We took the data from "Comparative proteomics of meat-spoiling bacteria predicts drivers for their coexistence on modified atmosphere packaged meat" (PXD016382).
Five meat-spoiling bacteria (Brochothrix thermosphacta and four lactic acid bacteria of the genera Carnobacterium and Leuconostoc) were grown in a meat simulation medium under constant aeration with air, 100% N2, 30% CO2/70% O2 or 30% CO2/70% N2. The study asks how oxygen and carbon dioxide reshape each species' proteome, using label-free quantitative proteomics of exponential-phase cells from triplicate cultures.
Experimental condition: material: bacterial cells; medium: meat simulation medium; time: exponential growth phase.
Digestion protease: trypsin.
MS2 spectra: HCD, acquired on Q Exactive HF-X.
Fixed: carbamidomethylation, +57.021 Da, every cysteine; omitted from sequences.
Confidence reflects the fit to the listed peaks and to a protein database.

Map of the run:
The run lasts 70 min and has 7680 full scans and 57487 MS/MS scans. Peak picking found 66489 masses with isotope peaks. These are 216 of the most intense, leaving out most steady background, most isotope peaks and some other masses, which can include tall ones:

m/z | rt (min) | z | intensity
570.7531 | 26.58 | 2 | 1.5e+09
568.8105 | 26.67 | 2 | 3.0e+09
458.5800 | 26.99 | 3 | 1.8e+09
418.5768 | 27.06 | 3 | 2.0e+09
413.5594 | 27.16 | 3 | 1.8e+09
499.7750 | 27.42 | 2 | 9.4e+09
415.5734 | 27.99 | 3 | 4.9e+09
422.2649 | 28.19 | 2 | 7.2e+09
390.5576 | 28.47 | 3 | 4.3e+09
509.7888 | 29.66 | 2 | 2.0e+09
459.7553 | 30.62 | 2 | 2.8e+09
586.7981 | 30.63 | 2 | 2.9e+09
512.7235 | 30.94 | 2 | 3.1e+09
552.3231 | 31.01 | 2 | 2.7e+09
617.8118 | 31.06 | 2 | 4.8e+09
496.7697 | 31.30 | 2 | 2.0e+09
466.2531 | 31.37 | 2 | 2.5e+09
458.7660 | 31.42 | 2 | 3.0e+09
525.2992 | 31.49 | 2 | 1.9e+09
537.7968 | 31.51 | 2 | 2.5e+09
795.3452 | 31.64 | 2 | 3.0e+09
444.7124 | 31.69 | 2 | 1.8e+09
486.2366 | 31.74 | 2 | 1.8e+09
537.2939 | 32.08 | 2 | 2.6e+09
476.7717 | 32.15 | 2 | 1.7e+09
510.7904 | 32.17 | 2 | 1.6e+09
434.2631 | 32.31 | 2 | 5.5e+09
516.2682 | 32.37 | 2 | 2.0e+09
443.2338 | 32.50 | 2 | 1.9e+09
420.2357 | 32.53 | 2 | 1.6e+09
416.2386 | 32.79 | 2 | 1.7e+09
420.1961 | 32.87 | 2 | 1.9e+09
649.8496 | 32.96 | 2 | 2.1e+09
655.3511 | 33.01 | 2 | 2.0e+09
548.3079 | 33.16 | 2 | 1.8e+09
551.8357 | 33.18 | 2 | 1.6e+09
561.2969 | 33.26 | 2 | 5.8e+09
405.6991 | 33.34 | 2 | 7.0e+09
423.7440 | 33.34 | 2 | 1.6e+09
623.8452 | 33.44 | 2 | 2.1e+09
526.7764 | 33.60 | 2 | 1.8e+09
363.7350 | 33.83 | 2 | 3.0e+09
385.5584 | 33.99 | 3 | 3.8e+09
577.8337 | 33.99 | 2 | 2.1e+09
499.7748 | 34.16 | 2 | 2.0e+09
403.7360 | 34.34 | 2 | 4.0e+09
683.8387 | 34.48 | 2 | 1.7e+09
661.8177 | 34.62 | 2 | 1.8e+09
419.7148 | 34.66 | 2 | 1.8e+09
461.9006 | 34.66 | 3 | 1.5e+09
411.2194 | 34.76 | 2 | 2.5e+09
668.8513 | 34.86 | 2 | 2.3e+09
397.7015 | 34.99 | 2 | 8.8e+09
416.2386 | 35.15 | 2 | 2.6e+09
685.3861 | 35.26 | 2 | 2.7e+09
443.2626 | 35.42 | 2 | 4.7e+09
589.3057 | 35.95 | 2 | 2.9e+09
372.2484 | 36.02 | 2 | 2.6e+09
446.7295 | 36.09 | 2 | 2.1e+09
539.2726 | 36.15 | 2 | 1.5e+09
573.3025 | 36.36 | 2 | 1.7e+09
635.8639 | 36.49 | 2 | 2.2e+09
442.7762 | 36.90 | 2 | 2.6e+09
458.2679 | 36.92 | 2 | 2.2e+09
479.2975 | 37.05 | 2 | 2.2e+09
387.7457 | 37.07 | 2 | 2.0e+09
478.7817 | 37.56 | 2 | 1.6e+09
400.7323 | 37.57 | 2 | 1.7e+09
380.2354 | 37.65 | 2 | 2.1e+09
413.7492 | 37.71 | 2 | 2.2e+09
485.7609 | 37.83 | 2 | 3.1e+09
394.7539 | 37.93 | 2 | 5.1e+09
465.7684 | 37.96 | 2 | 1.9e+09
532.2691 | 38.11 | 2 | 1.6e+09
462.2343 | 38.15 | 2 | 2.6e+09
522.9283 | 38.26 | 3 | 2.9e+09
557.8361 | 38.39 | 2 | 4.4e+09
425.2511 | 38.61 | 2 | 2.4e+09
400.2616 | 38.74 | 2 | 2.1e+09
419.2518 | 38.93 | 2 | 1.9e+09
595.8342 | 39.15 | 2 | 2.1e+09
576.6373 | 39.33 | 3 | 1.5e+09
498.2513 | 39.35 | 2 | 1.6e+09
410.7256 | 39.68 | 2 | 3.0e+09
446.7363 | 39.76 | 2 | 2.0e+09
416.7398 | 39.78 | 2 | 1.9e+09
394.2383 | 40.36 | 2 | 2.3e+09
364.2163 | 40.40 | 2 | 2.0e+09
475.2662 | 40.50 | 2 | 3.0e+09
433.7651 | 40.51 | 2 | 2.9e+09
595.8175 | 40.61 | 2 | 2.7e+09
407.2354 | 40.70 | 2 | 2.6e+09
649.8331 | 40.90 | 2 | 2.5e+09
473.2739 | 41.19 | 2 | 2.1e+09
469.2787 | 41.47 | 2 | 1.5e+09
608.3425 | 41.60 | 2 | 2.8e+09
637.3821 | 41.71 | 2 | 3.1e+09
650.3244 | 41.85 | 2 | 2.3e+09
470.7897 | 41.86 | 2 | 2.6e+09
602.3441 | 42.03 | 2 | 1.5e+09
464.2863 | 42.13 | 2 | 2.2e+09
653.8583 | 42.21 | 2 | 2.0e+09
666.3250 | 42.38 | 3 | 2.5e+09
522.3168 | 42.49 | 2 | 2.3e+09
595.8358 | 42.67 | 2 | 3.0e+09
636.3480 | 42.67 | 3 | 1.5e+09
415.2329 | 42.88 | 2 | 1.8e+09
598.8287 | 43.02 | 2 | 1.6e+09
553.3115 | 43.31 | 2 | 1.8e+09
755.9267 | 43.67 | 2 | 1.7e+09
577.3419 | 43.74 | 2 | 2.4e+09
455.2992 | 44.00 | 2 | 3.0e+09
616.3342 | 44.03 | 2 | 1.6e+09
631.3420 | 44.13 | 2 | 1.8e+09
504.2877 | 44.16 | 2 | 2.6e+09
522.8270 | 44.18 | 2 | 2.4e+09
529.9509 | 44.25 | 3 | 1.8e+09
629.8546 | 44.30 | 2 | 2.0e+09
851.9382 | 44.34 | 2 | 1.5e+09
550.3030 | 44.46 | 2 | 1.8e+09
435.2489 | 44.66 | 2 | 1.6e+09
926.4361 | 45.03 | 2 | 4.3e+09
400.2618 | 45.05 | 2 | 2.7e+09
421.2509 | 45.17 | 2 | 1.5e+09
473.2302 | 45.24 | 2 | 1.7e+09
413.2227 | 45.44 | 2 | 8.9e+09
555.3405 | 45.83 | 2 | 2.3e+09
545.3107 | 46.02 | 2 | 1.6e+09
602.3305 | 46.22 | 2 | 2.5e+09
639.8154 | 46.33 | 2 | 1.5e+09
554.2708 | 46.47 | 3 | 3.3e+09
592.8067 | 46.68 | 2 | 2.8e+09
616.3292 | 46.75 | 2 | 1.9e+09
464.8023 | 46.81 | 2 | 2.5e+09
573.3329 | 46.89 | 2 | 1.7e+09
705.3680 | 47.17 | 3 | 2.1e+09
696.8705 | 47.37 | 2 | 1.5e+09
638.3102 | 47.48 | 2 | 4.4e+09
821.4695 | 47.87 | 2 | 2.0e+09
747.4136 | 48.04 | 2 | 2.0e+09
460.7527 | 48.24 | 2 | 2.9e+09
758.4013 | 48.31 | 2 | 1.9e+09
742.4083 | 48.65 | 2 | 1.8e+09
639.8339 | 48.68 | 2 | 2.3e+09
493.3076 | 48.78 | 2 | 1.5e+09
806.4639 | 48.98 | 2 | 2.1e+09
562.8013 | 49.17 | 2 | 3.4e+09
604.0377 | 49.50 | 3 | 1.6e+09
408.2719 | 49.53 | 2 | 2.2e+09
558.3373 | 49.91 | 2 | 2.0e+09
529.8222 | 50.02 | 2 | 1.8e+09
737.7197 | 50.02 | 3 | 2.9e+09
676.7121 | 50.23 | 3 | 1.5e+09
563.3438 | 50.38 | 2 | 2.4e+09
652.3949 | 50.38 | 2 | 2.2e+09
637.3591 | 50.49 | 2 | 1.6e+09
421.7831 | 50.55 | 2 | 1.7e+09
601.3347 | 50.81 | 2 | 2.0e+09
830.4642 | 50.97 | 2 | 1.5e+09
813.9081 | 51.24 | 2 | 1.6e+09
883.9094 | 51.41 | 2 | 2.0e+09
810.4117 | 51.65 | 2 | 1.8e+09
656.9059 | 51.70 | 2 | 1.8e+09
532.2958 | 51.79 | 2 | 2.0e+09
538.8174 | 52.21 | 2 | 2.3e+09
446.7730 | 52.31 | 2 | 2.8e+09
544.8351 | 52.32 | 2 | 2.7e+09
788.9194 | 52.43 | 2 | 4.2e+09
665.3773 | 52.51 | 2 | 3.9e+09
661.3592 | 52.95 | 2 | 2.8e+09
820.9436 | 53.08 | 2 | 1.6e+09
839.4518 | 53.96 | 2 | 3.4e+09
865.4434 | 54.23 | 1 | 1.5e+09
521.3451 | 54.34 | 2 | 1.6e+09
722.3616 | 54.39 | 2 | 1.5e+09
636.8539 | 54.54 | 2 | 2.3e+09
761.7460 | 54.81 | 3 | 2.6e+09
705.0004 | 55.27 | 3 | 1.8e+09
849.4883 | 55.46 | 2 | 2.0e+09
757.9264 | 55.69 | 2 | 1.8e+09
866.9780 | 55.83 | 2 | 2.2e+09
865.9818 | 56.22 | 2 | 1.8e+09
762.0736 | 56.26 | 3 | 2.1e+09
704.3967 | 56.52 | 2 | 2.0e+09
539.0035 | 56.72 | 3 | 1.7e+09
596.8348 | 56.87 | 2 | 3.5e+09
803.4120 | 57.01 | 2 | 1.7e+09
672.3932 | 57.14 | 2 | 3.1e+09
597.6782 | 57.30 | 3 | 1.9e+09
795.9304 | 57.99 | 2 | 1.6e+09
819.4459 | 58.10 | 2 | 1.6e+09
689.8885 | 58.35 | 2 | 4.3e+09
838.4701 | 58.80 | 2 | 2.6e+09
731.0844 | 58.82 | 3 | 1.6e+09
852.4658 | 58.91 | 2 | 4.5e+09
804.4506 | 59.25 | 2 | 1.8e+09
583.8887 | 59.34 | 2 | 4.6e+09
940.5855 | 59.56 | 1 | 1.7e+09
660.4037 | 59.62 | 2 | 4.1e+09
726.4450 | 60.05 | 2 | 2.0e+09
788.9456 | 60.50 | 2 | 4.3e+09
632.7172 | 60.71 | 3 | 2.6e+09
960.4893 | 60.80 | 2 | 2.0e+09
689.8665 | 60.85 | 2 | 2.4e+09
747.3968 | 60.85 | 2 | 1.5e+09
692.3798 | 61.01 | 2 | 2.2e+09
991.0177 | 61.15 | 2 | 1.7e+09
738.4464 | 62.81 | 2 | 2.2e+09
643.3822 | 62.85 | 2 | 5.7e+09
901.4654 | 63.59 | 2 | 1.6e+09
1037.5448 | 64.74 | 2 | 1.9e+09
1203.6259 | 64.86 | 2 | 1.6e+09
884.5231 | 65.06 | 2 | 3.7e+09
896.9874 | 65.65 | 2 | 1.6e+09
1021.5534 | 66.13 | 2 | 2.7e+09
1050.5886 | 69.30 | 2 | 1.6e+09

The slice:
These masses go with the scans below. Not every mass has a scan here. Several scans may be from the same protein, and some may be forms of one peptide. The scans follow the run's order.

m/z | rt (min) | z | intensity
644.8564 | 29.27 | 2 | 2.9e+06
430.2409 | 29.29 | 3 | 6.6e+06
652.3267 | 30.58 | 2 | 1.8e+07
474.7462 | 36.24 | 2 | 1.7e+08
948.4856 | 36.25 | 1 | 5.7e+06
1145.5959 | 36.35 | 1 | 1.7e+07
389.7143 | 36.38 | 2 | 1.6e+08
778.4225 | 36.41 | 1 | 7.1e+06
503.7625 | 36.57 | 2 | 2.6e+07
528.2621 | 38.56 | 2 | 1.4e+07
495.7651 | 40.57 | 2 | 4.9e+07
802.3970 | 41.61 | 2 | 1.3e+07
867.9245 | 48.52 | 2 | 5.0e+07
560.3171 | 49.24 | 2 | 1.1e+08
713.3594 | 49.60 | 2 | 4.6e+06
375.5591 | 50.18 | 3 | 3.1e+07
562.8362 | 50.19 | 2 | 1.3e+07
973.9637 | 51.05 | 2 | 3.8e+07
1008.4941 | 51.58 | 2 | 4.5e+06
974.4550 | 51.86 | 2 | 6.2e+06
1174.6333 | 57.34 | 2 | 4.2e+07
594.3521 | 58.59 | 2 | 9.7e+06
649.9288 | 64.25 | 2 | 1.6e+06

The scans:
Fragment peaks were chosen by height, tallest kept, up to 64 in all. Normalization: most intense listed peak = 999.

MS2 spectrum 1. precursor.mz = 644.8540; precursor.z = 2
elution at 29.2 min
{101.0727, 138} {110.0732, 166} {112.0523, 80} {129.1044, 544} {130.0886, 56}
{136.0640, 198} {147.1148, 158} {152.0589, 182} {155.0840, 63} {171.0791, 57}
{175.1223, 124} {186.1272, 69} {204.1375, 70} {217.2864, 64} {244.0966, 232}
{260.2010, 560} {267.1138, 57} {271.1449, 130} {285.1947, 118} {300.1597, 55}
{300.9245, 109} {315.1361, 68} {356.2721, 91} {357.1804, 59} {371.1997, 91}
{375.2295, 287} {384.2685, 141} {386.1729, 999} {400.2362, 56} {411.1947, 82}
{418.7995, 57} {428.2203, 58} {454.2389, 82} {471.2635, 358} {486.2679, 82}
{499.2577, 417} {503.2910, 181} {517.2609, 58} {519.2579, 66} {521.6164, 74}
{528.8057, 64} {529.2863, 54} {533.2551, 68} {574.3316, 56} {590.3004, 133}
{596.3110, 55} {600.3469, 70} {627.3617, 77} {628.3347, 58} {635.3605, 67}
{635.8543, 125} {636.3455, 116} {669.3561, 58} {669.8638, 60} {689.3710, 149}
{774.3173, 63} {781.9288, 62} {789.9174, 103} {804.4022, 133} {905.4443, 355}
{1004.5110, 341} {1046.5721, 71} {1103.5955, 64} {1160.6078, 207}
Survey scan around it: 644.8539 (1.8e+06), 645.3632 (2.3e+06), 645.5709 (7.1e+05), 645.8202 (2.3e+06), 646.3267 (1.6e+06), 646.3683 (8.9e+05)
Peaks accounted for: 905.4443 = y8, 1004.5110 = y9, 1160.6078 = y11, 689.3710 = y6, 384.2685 = b4, 101.0727 = Q immonium, 804.4022 = y7, 590.3004 = y5, 635.8543 = parent-H2O++, 175.1223 = y1, 285.1947 = b3, 636.3455 = parent-NH3++, 356.2721 = a4, 600.3469 = b6, 186.1272 = b2, 519.2579 = y4, 1103.5955 = y10
Best candidate: KGVVTDVASQER (confidence 99%)
From: Uncharacterized protein (BTBSAS_10002, A0A2X0Q685)

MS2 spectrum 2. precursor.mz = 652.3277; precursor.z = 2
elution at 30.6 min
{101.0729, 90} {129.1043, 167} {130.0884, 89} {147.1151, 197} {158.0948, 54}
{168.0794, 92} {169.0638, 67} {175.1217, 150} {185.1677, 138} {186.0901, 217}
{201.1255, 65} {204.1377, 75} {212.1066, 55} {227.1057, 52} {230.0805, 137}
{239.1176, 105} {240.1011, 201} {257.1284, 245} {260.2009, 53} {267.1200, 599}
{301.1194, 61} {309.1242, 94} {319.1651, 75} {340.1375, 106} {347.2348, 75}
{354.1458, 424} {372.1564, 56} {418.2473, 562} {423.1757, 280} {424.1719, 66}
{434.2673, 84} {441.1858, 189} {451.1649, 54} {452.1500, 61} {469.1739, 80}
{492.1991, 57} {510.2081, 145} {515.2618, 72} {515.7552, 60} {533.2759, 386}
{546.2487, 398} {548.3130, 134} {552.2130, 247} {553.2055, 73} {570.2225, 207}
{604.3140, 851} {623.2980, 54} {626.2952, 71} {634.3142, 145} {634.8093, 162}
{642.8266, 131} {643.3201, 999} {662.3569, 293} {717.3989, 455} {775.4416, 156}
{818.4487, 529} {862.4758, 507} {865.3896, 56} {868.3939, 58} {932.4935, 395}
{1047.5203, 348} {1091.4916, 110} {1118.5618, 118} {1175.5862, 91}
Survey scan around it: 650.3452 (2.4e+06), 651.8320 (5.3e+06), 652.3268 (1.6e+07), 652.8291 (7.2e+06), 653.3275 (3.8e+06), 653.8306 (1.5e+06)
Peaks accounted for: 643.3201 = parent-H2O++, 604.3140 = y6, 418.2473 = y4, 818.4487 = y8, 717.3989 = y7, 354.1458 = b4-H2O, 932.4935 = y9, 533.2759 = y5, 1047.5203 = y10, 257.1284 = b3, 186.0901 = b2, 570.2225 = b6-NH3, 240.1011 = b3-NH3, 175.1217 = y1, 230.0805 = int. N(deam)N, 1118.5618 = y11, 239.1176 = b3-H2O, 168.0794 = b2-H2O, 1175.5862 = y12, 101.0729 = a1, 469.1739 = b5-NH3, 515.2618 = y5-H2O, 169.0638 = b2-NH3, 301.1194 = int. AN(deam)N, 515.7552 = y10-NH3++, 868.3939 = b9-H2O, 372.1564 = b4, 158.0948 = a2
Best candidate: QGAN(deam)NTLADGSVR (confidence 99%)
From: Probable cadmium-transporting ATPase (CNY62_07140, A0A1D2KXA6)

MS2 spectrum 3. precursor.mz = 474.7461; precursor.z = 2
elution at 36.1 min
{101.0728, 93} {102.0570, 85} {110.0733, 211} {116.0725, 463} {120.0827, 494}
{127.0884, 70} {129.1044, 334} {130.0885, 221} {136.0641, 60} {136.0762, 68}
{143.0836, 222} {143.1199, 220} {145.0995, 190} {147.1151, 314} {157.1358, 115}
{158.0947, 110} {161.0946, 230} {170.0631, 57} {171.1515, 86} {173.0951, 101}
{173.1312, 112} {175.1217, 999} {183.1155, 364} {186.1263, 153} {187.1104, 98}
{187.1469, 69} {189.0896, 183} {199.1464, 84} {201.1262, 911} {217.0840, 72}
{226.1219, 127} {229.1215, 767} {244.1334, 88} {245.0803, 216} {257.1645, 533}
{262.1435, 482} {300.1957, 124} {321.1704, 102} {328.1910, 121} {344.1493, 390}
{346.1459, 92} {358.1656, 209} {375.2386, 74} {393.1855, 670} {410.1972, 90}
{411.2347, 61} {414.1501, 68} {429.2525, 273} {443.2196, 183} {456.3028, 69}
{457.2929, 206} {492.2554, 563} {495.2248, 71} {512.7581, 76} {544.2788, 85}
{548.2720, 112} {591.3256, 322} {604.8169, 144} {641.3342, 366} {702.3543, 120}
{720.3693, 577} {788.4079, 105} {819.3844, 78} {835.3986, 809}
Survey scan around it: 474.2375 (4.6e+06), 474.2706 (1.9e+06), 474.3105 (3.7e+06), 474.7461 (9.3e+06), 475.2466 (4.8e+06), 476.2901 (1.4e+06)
Peaks accounted for: 201.1262 = a2, 835.3986 = y7, 229.1215 = b2, 393.1855 = y3, 720.3693 = y6, 492.2554 = y4, 262.1435 = y2, 344.1493 = int. DEV, 129.1044 = y1-H2O, 591.3256 = y5, 147.1151 = y1, 130.0885 = y1-NH3, 358.1656 = b3, 443.2196 = int. DEVV, 328.1910 = int. EVV, 702.3543 = y6-H2O, 346.1459 = int. VMD, 244.1334 = y2-H2O, 102.0570 = E immonium
Best candidate: LDEVVMDK (confidence 99%)
From: Probable cadmium-transporting ATPase (CNY62_07140, A0A1D2KXA6)

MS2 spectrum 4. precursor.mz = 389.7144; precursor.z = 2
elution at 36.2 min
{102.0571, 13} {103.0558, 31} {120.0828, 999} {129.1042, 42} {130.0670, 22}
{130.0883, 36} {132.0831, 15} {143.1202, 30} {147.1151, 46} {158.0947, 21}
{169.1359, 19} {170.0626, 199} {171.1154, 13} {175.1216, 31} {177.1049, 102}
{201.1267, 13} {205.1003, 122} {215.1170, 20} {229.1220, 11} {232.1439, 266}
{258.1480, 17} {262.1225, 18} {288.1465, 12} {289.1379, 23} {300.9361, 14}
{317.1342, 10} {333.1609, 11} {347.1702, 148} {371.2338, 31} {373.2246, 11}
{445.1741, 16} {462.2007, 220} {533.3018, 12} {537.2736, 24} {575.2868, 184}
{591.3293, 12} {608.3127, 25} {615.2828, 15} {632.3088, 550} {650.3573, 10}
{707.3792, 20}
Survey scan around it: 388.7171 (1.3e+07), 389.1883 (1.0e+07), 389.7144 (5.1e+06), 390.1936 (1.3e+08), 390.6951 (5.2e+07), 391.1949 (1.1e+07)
Peaks accounted for: 120.0828 = F immonium, 632.3088 = b6, 147.1151 = y1, 129.1042 = y1-H2O, 130.0883 = y1-NH3, 143.1202 = int. GL-CO, 537.2736 = y4, 707.3792 = y6, 615.2828 = b6-NH3, 171.1154 = int. GL, 201.1267 = int. LD-CO, 229.1220 = int. LD, 650.3573 = y5
Best candidate: AGLDQFK (confidence 95%)
From: Probable cadmium-transporting ATPase (CNY62_07140, A0A1D2KXA6)

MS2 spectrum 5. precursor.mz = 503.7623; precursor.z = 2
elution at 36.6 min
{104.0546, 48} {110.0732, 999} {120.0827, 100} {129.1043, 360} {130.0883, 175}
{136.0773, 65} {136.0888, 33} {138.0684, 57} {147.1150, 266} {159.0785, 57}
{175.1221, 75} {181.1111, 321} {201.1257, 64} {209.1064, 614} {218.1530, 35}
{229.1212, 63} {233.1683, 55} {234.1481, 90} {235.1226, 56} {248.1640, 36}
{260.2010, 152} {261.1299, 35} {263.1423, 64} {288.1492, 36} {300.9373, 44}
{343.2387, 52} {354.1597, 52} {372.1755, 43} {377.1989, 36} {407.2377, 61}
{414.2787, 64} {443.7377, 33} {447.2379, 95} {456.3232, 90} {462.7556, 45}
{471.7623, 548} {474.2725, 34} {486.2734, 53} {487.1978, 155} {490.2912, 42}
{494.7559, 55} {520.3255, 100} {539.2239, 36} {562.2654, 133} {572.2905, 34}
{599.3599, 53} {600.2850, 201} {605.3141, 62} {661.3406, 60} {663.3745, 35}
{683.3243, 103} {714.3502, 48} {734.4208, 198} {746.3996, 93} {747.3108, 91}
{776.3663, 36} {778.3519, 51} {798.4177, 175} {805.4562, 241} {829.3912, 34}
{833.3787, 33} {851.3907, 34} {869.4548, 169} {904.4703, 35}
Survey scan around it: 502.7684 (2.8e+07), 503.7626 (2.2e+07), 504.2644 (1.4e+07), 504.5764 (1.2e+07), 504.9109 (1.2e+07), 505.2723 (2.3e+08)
Peaks accounted for: 110.0732 = H immonium, 209.1064 = b2, 471.7623 = parent-CH4SO++, 129.1043 = y1-H2O, 181.1111 = a2, 147.1150 = y1, 805.4562 = y7-CH4SO, 600.2850 = b5, 734.4208 = y6-CH4SO, 798.4177 = y6, 130.0883 = y1-NH3, 869.4548 = y7, 487.1978 = b4, 260.2010 = y2, 683.3243 = b6-CH4SO, 520.3255 = y4, 456.3232 = y4-CH4SO, 136.0773 = Y immonium, 201.1257 = int. DL-CO, 229.1212 = int. DL, 407.2377 = y3, 494.7559 = parent-H2O++, 354.1597 = b3-H2O, 343.2387 = y3-CH4SO, 104.0546 = M immonium, 372.1755 = b3, 539.2239 = int. YDLM(ox), 261.1299 = int. LM(ox), 572.2905 = a5
Best candidate: HAYDLM(ox)LK (confidence 99%)
From: Probable cadmium-transporting ATPase (CNY62_07140, A0A1D2KXA6)
Another precursor seems to contribute: HPAALDMDVDNTGR, charge 3, m/z 504.58; its peaks: 175.1221 = y1, 235.1226 = b2, 377.1989 = b4, 447.2379 = y4, 562.2654 = y5, 605.3141 = b6, 776.3663 = y7

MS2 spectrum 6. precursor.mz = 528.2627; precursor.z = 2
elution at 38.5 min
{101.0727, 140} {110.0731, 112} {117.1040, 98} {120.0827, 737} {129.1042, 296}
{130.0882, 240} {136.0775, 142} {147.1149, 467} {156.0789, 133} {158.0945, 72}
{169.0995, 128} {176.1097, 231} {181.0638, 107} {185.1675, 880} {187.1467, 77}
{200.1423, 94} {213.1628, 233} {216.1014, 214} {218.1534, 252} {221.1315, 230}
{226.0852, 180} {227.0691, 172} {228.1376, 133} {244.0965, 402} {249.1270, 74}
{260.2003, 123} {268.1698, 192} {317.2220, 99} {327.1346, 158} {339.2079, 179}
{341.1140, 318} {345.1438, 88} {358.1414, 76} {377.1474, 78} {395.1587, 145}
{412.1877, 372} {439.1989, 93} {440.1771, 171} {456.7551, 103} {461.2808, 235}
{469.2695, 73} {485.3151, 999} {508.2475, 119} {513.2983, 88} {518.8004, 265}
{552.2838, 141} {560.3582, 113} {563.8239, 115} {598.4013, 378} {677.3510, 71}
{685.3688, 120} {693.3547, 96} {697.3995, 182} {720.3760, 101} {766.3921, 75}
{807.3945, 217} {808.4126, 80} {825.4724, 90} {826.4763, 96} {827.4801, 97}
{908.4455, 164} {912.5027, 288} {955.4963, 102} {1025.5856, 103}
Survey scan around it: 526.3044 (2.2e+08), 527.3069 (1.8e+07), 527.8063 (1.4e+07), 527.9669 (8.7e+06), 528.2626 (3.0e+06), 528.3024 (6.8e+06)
Peaks accounted for: 120.0827 = F immonium, 147.1149 = y1, 129.1042 = y1-H2O, 130.0882 = y1-NH3, 221.1315 = a2, 807.3945 = y6, 908.4455 = y7, 260.2003 = y2, 693.3547 = y5, 249.1270 = b2
Best candidate: FTNCCILK (confidence 99%)
From: Histidine phosphatase family protein (BTBSAS_20032, A0A1D2LYI1)
Another precursor seems to contribute: QDNVIPAVAK, charge 2, m/z 527.81; its peaks: 218.1534 = y2, 244.0965 = b2, 317.2220 = y3, 358.1414 = b3, 485.3151 = y5, 598.4013 = y6

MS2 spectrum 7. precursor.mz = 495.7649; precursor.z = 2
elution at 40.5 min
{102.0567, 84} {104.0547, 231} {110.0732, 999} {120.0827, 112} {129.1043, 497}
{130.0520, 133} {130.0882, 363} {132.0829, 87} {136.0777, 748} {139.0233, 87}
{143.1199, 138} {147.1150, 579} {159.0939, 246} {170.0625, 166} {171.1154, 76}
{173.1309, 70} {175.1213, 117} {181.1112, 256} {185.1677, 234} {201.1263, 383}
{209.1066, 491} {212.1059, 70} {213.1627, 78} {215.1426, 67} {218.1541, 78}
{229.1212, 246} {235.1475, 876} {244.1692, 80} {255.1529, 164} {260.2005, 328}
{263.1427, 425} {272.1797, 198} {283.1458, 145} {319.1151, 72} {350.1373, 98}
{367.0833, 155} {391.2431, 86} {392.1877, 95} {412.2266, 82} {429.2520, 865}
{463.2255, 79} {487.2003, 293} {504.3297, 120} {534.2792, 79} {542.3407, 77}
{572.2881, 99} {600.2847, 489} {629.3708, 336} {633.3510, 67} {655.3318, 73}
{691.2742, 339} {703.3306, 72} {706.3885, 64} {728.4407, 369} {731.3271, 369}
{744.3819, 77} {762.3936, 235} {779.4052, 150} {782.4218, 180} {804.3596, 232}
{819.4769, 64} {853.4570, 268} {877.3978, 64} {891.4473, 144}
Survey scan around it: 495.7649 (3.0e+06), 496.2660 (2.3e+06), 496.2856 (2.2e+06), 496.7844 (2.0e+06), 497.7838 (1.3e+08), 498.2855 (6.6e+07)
Against scan 5, the neutral mass is about 15.99 Da lighter. Shared peaks include that scan's b2, b4, b5, y1 and y2. Moved by the same mass: that scan's y3 to 391.2431, y4 to 504.3297, y6 to 782.4218, y7 to 853.4570.
Peaks accounted for: 110.0732 = H immonium, 136.0777 = Y immonium, 147.1150 = y1, 129.1043 = y1-H2O, 209.1066 = b2, 600.2847 = b5, 731.3271 = b6, 130.0882 = y1-NH3, 260.2005 = y2, 487.2003 = b4, 853.4570 = y7, 181.1112 = a2, 104.0547 = M immonium, 782.4218 = y6, 504.3297 = y4, 572.2881 = a5, 350.1373 = int. AYD, 392.1877 = int. YDL, 391.2431 = y3, 463.2255 = int. AYDL, 703.3306 = a6
Best candidate: HAYDLMLK (confidence 99%)
From: Probable cadmium-transporting ATPase (CNY62_07140, A0A1D2KXA6)
Another precursor seems to contribute: VYVSIPNAK, charge 2, m/z 495.79; its peaks: 218.1541 = y2, 263.1427 = b2, 429.2520 = y4, 542.3407 = y5, 629.3708 = y6, 728.4407 = y7

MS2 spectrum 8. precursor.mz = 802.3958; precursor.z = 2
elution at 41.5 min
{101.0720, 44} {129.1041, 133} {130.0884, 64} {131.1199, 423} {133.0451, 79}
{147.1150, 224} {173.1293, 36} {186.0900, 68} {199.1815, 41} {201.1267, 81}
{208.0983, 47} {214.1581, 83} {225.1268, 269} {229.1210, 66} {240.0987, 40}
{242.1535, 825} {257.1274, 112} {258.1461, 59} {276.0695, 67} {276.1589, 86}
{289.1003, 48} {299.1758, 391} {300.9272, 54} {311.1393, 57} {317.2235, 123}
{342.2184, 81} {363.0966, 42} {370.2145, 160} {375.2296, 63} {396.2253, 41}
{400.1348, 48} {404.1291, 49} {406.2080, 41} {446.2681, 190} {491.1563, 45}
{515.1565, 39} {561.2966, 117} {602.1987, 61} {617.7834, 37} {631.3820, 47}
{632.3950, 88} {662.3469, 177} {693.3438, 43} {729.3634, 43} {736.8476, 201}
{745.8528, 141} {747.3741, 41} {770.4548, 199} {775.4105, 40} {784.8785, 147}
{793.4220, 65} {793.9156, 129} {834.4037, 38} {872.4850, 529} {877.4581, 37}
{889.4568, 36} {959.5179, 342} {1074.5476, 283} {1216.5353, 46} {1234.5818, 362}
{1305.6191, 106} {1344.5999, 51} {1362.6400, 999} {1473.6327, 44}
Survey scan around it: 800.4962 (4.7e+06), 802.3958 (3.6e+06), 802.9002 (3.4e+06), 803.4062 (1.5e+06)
Peaks accounted for: 1362.6400 = y13, 242.1535 = b2, 872.4850 = y8, 299.1758 = b3, 1234.5818 = y11, 959.5179 = y9, 1074.5476 = y10, 225.1268 = b2-NH3, 147.1150 = y1, 736.8476 = y14-H2O++, 446.2681 = y4, 662.3469 = y6, 370.2145 = b4, 745.8528 = y14++, 129.1041 = y1-H2O, 317.2235 = y3, 561.2966 = y5, 257.1274 = int. QGA, 1305.6191 = y12, 214.1581 = a2, 342.2184 = a4, 133.0451 = C(cam) immonium, 186.0900 = int. QG, 276.0695 = int. CD, 130.0884 = y1-NH3, 1344.5999 = b13, 404.1291 = int. GACD, 289.1003 = int. GAC, 101.0720 = Q immonium
Best candidate: IQGACDSPLTDEGIK (confidence 99%)
From: Histidine phosphatase family protein (BTBSAS_20032, A0A1D2LYI1)

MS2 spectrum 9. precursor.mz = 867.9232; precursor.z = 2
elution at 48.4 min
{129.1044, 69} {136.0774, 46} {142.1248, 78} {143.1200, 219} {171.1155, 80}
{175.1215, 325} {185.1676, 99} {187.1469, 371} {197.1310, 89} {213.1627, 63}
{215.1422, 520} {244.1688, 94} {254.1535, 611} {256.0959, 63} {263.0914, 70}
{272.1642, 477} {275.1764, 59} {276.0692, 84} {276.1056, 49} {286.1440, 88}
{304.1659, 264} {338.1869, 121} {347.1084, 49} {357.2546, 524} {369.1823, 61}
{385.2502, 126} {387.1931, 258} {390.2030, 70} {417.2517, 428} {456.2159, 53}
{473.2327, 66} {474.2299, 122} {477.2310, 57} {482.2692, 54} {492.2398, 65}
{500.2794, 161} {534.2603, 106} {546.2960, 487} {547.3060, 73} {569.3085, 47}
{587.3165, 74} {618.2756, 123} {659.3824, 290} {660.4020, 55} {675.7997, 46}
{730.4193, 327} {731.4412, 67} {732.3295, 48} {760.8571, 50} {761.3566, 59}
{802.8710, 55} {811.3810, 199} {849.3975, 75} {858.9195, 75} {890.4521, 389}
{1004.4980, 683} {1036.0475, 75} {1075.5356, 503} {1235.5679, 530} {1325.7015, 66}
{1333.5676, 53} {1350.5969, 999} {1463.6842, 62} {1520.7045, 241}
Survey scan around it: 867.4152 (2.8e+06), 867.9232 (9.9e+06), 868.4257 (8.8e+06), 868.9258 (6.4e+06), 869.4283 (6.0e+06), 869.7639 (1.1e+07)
Peaks accounted for: 1350.5969 = y11, 1004.4980 = y8, 254.1535 = b3-H2O, 1235.5679 = y10, 357.2546 = a4, 215.1422 = b2, 1075.5356 = y9, 546.2960 = y4, 272.1642 = b3, 417.2517 = y3, 890.4521 = y7, 187.1469 = a2, 730.4193 = y6, 175.1215 = y1, 659.3824 = y5, 304.1659 = y2, 387.1931 = int. TGID, 1520.7045 = y13, 143.1200 = int. GI-CO, 811.3810 = y14++, 500.2794 = b5, 385.2502 = b4, 244.1688 = a3, 197.1310 = b2-H2O, 286.1440 = int. GID, 276.0692 = int. DC, 171.1155 = int. GI, 858.9195 = parent-H2O++, 1463.6842 = y12, 761.3566 = y13++ 13C, 802.8710 = y14-NH3++, 482.2692 = b5-H2O, 1333.5676 = y11-NH3, 760.8571 = y13++, 347.1084 = int. DCA, 675.7997 = y11++
Best candidate: ITGIDCANCALELER (confidence 99%)
From: Probable cadmium-transporting ATPase (CNY62_07140, A0A1D2KXA6)

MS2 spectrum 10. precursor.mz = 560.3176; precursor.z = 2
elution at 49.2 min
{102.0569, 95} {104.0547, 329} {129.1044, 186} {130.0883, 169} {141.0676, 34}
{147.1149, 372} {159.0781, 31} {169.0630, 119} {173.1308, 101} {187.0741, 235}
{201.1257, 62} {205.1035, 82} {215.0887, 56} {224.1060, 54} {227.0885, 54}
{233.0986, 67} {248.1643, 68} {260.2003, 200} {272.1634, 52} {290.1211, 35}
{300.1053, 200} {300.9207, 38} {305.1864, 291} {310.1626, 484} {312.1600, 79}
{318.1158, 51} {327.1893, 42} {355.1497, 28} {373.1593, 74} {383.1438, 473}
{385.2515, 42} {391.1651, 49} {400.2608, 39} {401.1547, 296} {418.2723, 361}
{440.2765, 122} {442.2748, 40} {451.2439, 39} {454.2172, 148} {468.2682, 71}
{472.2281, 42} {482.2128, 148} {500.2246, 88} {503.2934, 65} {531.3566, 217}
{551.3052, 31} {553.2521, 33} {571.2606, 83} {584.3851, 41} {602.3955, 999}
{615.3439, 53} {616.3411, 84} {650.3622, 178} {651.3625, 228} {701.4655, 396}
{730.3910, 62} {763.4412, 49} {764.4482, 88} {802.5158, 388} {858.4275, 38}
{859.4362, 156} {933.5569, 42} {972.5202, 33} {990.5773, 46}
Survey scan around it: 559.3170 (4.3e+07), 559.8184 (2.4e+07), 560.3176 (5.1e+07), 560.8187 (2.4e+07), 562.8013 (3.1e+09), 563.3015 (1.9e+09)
Peaks accounted for: 602.3955 = y6, 701.4655 = y7, 802.5158 = y8, 147.1149 = y1, 418.2723 = y4, 104.0547 = M immonium, 401.1547 = b4-H2O, 305.1864 = y3, 187.0741 = b2, 531.3566 = y5, 300.1053 = b3-H2O, 129.1044 = y1-H2O, 130.0883 = y1-NH3, 169.0630 = b2-H2O, 173.1308 = int. TV-CO, 102.0569 = a1, 500.2246 = b5-H2O, 571.2606 = b6-H2O, 205.1035 = int. MT-CO, 248.1643 = y2, 233.0986 = int. MT, 201.1257 = int. TV, 215.0887 = int. MT-H2O, 272.1634 = int. TVA, 318.1158 = b3, 990.5773 = y10, 385.2515 = int. TVAI, 933.5569 = y9, 584.3851 = y6-H2O, 400.2608 = y4-H2O, 290.1211 = a3, 159.0781 = a2, 551.3052 = parent-H2O++
Best candidate: EGMTVAILGTK (confidence 99%)
From: Probable cadmium-transporting ATPase (CNY62_07140, A0A1D2KXA6)

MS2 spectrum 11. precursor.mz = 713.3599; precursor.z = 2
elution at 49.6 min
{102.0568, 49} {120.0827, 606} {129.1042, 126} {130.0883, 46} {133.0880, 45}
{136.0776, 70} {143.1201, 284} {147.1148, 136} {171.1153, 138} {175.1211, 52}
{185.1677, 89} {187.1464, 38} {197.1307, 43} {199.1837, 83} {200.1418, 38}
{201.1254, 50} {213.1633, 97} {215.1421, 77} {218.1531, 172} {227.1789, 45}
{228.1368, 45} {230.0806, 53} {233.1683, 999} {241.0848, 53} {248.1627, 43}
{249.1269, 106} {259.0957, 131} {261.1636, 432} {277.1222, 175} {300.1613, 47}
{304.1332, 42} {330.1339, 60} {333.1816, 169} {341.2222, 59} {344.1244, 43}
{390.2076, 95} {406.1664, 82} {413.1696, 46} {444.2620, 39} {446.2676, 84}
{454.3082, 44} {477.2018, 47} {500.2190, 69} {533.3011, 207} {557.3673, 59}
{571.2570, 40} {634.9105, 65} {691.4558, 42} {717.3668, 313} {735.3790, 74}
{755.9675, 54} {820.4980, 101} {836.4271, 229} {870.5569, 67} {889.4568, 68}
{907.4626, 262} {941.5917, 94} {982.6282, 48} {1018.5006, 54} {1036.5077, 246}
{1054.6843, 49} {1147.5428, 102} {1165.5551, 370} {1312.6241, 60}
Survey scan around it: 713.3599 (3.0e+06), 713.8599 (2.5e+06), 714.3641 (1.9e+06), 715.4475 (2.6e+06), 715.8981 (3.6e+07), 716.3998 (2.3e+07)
Peaks accounted for: 233.1683 = a2, 120.0827 = F immonium, 261.1636 = b2, 1165.5551 = y10, 717.3668 = y6-H2O, 907.4626 = y8, 1036.5077 = y9, 836.4271 = y7, 533.3011 = y5, 277.1222 = int. FE, 218.1531 = y2, 333.1816 = y3, 147.1148 = y1, 259.0957 = int. EE, 129.1042 = y1-H2O, 249.1269 = int. FE-CO, 1147.5428 = y10-H2O, 390.2076 = b3, 446.2676 = y4, 406.1664 = int. FEE, 735.3790 = y6, 889.4568 = y8-H2O, 330.1339 = int. EEA, 1312.6241 = y11, 1018.5006 = y9-H2O, 241.0848 = int. EE-H2O, 201.1254 = y2-NH3, 102.0568 = E immonium, 300.1613 = int. IDA, 477.2018 = int. FEEA, 130.0883 = y1-NH3, 304.1332 = int. TW(ox), 200.1418 = y2-H2O
Best candidate: LFEEATW(ox)SIDAK (confidence 90%)
From: Probable cadmium-transporting ATPase (CNY62_07140, A0A1D2KXA6)

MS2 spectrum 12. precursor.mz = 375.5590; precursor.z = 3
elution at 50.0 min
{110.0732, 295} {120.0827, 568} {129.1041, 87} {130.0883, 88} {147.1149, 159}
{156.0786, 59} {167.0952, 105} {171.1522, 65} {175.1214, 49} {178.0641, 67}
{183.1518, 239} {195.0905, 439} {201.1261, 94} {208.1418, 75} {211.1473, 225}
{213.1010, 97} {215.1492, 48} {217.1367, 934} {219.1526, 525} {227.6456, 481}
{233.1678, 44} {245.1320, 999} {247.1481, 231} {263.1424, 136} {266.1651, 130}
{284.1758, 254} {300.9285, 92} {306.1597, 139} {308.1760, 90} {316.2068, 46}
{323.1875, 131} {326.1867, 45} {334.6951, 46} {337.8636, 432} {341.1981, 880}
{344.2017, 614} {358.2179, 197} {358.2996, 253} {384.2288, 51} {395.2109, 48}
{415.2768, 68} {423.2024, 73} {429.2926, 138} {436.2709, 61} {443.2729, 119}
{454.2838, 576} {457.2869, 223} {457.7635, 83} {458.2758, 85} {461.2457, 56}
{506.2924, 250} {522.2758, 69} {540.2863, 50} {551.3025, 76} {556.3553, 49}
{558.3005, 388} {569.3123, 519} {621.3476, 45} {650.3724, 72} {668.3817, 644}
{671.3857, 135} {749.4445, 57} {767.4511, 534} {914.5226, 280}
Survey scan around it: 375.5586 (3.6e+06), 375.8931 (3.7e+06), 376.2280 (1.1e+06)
Peaks accounted for: 245.1320 = int. PF, 217.1367 = int. PF-CO, 341.1981 = y3, 668.3817 = y6, 344.2017 = int. PFV, 454.2838 = y4, 120.0827 = F immonium, 767.4511 = y7, 219.1526 = int. FV-CO, 569.3123 = y5, 227.6456 = y4++, 195.0905 = int. GH, 337.8636 = y9+++, 558.3005 = int. PFVVD, 110.0732 = H immonium, 914.5226 = y8, 284.1758 = y2, 506.2924 = y9++, 183.1518 = a2, 247.1481 = int. FV, 211.1473 = b2, 457.2869 = b4, 358.2179 = b3, 147.1149 = y1, 429.2926 = a4, 671.3857 = b6, 323.1875 = y3-H2O, 266.1651 = y2-H2O, 443.2729 = int. PFVV, 167.0952 = int. GH-CO, 308.1760 = int. IGH, 130.0883 = y1-NH3, 129.1041 = y1-H2O, 457.7635 = y8++, 551.3025 = y5-H2O, 423.2024 = int. DIGH, 650.3724 = y6-H2O, 436.2709 = y4-H2O, 749.4445 = y7-H2O, 461.2457 = int. FVVD, 384.2288 = y7++, 556.3553 = b5, 334.6951 = y6++
Best candidate: LPFVVDIGHK (confidence 99%)
From: Probable cadmium-transporting ATPase (CNY62_07140, A0A1D2KXA6)

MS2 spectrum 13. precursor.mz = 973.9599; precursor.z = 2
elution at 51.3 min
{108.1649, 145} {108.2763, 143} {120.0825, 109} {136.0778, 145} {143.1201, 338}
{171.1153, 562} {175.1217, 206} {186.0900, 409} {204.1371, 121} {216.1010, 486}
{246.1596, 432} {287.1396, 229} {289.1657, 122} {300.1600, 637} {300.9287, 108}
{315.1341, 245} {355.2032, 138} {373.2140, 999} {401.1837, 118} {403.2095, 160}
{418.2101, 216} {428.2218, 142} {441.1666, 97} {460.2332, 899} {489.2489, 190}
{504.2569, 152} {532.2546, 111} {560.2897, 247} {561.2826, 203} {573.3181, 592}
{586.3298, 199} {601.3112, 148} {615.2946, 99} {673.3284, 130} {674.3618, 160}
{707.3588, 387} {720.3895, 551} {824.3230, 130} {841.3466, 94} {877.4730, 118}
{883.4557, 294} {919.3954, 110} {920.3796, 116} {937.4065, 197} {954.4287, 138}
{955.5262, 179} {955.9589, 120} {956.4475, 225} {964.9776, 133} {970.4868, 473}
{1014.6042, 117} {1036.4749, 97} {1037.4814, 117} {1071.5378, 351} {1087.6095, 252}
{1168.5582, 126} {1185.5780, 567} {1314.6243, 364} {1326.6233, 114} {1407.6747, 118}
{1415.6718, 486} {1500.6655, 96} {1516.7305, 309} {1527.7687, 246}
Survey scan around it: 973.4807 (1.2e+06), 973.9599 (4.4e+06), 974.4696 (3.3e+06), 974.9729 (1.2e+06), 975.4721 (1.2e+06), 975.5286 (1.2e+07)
Peaks accounted for: 460.2332 = y4, 300.1600 = b3, 573.3181 = y5, 1185.5780 = y10, 171.1153 = b2, 720.3895 = y6, 1415.6718 = y12, 216.1010 = int. NT, 970.4868 = y8, 1314.6243 = y11, 1071.5378 = y9, 143.1201 = a2, 1516.7305 = y13, 883.4557 = y7, 175.1217 = y1, 403.2095 = y3, 504.2569 = a5, 136.0778 = Y immonium, 1168.5582 = y10-NH3, 289.1657 = y2, 532.2546 = b5, 120.0825 = F immonium, 615.2946 = b6-H2O
Best candidate: GLEMTTENTSYFLGNNR (confidence 99%)
From: Probable cadmium-transporting ATPase (CNY62_07140, A0A1D2KXA6)

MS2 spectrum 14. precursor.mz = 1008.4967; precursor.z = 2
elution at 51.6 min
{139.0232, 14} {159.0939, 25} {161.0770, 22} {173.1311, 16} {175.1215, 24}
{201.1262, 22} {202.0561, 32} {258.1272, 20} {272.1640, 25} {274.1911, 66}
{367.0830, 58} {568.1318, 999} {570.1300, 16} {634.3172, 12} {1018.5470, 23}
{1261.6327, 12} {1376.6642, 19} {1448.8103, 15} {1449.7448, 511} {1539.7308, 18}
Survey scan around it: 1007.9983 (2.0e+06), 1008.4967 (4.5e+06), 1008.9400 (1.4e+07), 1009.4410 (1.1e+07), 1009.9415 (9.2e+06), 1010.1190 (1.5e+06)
Peaks accounted for: no ion series assigned
Best candidate: no peptide assigned

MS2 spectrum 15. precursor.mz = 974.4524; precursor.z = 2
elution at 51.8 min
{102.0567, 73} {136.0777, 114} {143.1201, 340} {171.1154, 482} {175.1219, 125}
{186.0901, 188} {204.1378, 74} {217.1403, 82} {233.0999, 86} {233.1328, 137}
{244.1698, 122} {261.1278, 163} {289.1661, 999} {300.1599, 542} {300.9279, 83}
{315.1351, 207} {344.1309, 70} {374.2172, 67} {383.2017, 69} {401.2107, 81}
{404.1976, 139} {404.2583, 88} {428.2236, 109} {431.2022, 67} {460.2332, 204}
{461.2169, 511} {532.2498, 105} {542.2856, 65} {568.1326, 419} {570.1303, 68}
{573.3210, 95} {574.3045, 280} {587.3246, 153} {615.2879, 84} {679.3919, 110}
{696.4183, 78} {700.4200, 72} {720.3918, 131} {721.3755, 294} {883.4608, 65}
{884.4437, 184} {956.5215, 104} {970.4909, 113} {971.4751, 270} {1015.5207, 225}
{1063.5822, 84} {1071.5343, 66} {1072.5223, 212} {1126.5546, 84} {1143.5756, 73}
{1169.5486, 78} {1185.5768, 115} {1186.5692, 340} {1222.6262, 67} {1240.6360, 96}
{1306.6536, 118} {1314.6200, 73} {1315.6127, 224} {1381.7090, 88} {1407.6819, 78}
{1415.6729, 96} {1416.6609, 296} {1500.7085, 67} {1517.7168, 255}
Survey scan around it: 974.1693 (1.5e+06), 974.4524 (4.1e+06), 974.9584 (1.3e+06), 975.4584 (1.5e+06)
Peaks accounted for: 289.1661 = y2, 300.1599 = b3, 171.1154 = b2, 1186.5692 = y10, 143.1201 = a2, 1416.6609 = y12, 1517.7168 = y13, 1315.6127 = y11, 460.2332 = y4, 720.3918 = y6, 175.1219 = y1, 136.0777 = Y immonium, 970.4909 = y8, 532.2498 = b5, 573.3210 = y5, 233.0999 = int. MT, 615.2879 = b6-H2O, 1169.5486 = y10-NH3, 102.0567 = E immonium, 431.2022 = b4, 1071.5343 = y9, 883.4608 = y7
Best candidate: GLEMTTEDTSYFLGNNR (confidence 99%)
From: Probable cadmium-transporting ATPase (CNY62_07140, A0A1D2KXA6) (or a close relative)

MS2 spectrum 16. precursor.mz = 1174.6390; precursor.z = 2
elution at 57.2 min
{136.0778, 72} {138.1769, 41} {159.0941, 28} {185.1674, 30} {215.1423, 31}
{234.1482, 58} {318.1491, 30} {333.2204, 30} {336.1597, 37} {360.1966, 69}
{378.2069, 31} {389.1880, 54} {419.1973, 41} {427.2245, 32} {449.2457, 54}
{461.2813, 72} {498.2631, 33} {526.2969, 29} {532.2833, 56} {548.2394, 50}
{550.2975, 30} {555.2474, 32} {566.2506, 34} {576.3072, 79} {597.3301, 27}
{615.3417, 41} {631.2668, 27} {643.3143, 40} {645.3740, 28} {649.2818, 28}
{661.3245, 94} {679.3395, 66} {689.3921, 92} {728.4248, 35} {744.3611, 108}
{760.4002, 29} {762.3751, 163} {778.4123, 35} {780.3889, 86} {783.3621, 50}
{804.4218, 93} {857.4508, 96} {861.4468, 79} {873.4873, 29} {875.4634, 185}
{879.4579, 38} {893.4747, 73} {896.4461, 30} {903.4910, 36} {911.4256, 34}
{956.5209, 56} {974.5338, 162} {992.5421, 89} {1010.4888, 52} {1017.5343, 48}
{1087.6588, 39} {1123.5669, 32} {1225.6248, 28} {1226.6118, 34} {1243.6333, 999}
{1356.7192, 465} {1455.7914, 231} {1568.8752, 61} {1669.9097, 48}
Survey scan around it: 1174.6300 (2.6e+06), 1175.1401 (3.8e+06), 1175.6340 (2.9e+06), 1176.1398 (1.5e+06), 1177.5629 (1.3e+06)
Peaks accounted for: 1243.6333 = y11, 1356.7192 = y12, 1455.7914 = y13, 875.4634 = b8-H2O, 762.3751 = b7-H2O, 974.5338 = b9-H2O, 661.3245 = b6-H2O, 804.4218 = y7, 689.3921 = y6, 992.5421 = b9, 780.3889 = b7, 576.3072 = y5, 893.4747 = b8, 136.0778 = Y immonium, 461.2813 = y4, 360.1966 = b3-H2O, 679.3395 = b6, 1568.8752 = y14, 234.1482 = y2, 532.2833 = b5-H2O, 449.2457 = b4, 1669.9097 = y15, 1017.5343 = y9, 336.1597 = int. TYA, 903.4910 = y8, 1226.6118 = y11-NH3, 555.2474 = int. PENVD, 215.1423 = b2, 378.2069 = b3, 333.2204 = y3, 550.2975 = b5, 318.1491 = int. TYA-H2O, 1225.6248 = y11-H2O
Best candidate: LTYATETLVLPENVDLDQVSK (confidence 99%)
From: Probable cadmium-transporting ATPase (CNY62_07140, A0A1D2KXA6)

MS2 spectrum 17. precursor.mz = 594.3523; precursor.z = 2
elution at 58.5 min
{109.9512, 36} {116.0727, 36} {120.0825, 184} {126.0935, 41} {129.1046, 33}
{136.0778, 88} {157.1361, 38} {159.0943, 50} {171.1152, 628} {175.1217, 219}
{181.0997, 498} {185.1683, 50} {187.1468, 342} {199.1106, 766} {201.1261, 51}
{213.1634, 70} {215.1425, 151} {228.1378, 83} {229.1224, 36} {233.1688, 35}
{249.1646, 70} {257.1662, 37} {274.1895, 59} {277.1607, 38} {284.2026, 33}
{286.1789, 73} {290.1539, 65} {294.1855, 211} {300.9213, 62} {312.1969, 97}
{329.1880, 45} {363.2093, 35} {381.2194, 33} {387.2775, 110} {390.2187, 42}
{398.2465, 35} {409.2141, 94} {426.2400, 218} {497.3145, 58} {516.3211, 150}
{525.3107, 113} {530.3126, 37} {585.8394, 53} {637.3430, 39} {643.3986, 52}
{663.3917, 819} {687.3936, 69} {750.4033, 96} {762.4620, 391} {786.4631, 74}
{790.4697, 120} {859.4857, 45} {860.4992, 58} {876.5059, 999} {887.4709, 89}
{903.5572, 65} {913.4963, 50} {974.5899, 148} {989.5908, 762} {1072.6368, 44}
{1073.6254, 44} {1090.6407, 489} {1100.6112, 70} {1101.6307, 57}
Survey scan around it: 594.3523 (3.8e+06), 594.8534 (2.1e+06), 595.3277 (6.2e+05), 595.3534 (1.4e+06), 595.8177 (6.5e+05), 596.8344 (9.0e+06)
Peaks accounted for: 876.5059 = y7, 663.3917 = y5, 199.1106 = b2, 989.5908 = y8, 171.1152 = a2, 181.0997 = b2-H2O, 1090.6407 = y9, 762.4620 = y6, 187.1468 = int. TI-CO, 175.1217 = y1, 426.2400 = b4, 294.1855 = b3-H2O, 120.0825 = F immonium, 215.1425 = int. TI, 516.3211 = y4, 525.3107 = b5, 387.2775 = y3, 312.1969 = b3, 409.2141 = b4-NH3, 228.1378 = int. IN, 213.1634 = int. IV, 274.1895 = y2, 497.3145 = a5, 585.8394 = parent-NH3++, 185.1683 = int. IV-CO, 859.4857 = y7-NH3, 329.1880 = int. TIN, 1072.6368 = y9-H2O, 257.1662 = y2-NH3, 398.2465 = a4, 284.2026 = a3
Best candidate: PTINVFEIVR (confidence 99%)
From: Probable cadmium-transporting ATPase (CNY62_07140, A0A1D2KXA6)

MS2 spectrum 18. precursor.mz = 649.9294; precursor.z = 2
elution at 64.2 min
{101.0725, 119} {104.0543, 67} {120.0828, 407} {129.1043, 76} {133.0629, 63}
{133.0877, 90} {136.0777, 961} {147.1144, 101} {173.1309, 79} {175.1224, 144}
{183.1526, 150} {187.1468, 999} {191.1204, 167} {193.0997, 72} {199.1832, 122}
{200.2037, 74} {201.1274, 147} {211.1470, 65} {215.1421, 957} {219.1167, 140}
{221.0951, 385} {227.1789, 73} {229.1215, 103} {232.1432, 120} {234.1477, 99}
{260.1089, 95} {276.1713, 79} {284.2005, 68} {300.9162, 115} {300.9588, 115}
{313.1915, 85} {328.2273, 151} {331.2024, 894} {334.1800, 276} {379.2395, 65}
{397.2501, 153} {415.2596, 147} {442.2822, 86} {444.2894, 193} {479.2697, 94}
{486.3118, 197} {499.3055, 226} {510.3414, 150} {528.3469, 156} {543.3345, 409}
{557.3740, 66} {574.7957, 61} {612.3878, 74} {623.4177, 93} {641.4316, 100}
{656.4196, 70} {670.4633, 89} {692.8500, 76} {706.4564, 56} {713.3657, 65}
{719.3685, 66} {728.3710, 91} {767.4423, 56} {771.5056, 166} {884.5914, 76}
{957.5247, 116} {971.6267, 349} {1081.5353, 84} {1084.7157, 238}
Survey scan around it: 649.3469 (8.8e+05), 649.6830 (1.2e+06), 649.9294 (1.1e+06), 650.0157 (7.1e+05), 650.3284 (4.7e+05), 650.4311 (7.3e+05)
Peaks accounted for: 187.1468 = a2, 215.1421 = b2, 331.2024 = y3, 971.6267 = y9, 1084.7157 = y10, 486.3118 = y9++, 444.2894 = y4, 771.5056 = y7, 528.3469 = b5, 397.2501 = b4-H2O, 328.2273 = b3, 510.3414 = b5-H2O, 183.1526 = int. IP-CO, 415.2596 = b4, 201.1274 = int. IS, 199.1832 = int. LI-CO, 147.1144 = y1, 234.1477 = y2, 670.4633 = y6, 313.1915 = y3-H2O, 173.1309 = int. IS-CO, 884.5914 = y8, 129.1043 = y1-H2O, 227.1789 = int. LI, 557.3740 = y5, 211.1470 = int. IP
Best candidate: TLISLTLLIPSK (confidence 99%)
From: Probable cadmium-transporting ATPase (CNY62_07140, A0A1D2KXA6)

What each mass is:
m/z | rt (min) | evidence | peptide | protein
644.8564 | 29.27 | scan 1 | KGVVTDVASQER | Uncharacterized protein (A0A2X0Q685)
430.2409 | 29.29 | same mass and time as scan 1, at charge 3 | KGVVTDVASQER | Uncharacterized protein (A0A2X0Q685)
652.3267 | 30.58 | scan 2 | QGAN(deam)NTLADGSVR | Probable cadmium-transporting ATPase (A0A1D2KXA6)
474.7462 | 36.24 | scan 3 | LDEVVMDK | Probable cadmium-transporting ATPase (A0A1D2KXA6)
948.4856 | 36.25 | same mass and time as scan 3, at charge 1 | LDEVVMDK | Probable cadmium-transporting ATPase (A0A1D2KXA6)
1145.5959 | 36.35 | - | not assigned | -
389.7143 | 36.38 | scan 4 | AGLDQFK | Probable cadmium-transporting ATPase (A0A1D2KXA6)
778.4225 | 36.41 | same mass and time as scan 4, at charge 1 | AGLDQFK | Probable cadmium-transporting ATPase (A0A1D2KXA6)
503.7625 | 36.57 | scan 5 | HAYDLM(ox)LK | Probable cadmium-transporting ATPase (A0A1D2KXA6)
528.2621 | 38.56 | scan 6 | FTNCCILK | Histidine phosphatase family protein (A0A1D2LYI1)
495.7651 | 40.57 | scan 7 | HAYDLMLK | Probable cadmium-transporting ATPase (A0A1D2KXA6)
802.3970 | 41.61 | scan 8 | IQGACDSPLTDEGIK | Histidine phosphatase family protein (A0A1D2LYI1)
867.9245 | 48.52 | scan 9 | ITGIDCANCALELER | Probable cadmium-transporting ATPase (A0A1D2KXA6)
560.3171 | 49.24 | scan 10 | EGMTVAILGTK | Probable cadmium-transporting ATPase (A0A1D2KXA6)
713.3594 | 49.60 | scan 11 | LFEEATW(ox)SIDAK | Probable cadmium-transporting ATPase (A0A1D2KXA6)
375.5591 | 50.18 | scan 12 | LPFVVDIGHK | Probable cadmium-transporting ATPase (A0A1D2KXA6)
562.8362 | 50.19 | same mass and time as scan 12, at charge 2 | LPFVVDIGHK | Probable cadmium-transporting ATPase (A0A1D2KXA6)
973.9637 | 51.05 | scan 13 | GLEMTTENTSYFLGNNR | Probable cadmium-transporting ATPase (A0A1D2KXA6)
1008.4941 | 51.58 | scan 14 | not assigned | -
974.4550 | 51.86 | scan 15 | GLEMTTEDTSYFLGNNR | Probable cadmium-transporting ATPase (A0A1D2KXA6) (or a close relative)
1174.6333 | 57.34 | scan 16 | LTYATETLVLPENVDLDQVSK | Probable cadmium-transporting ATPase (A0A1D2KXA6)
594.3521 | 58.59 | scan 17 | PTINVFEIVR | Probable cadmium-transporting ATPase (A0A1D2KXA6)
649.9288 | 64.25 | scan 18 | TLISLTLLIPSK | Probable cadmium-transporting ATPase (A0A1D2KXA6)

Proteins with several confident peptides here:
- Scans 2, 3, 4, 5, 7, 9, 10, 11, 12, 13, 15, 16, 17 and 18: 13 peptides of Probable cadmium-transporting ATPase (CNY62_07140, A0A1D2KXA6). These scans cover residues 6-20, 33-53, 390-397, 418-427, 448-460, 466-513, 563-569, 635-644 and 689-700 of its 713 residues. 1 of the peptides could also come from a close relative.
- Scans 6 and 8: 2 peptides of Histidine phosphatase family protein (BTBSAS_20032, A0A1D2LYI1). These scans cover residues 20-34 and 168-175 of its 193 residues.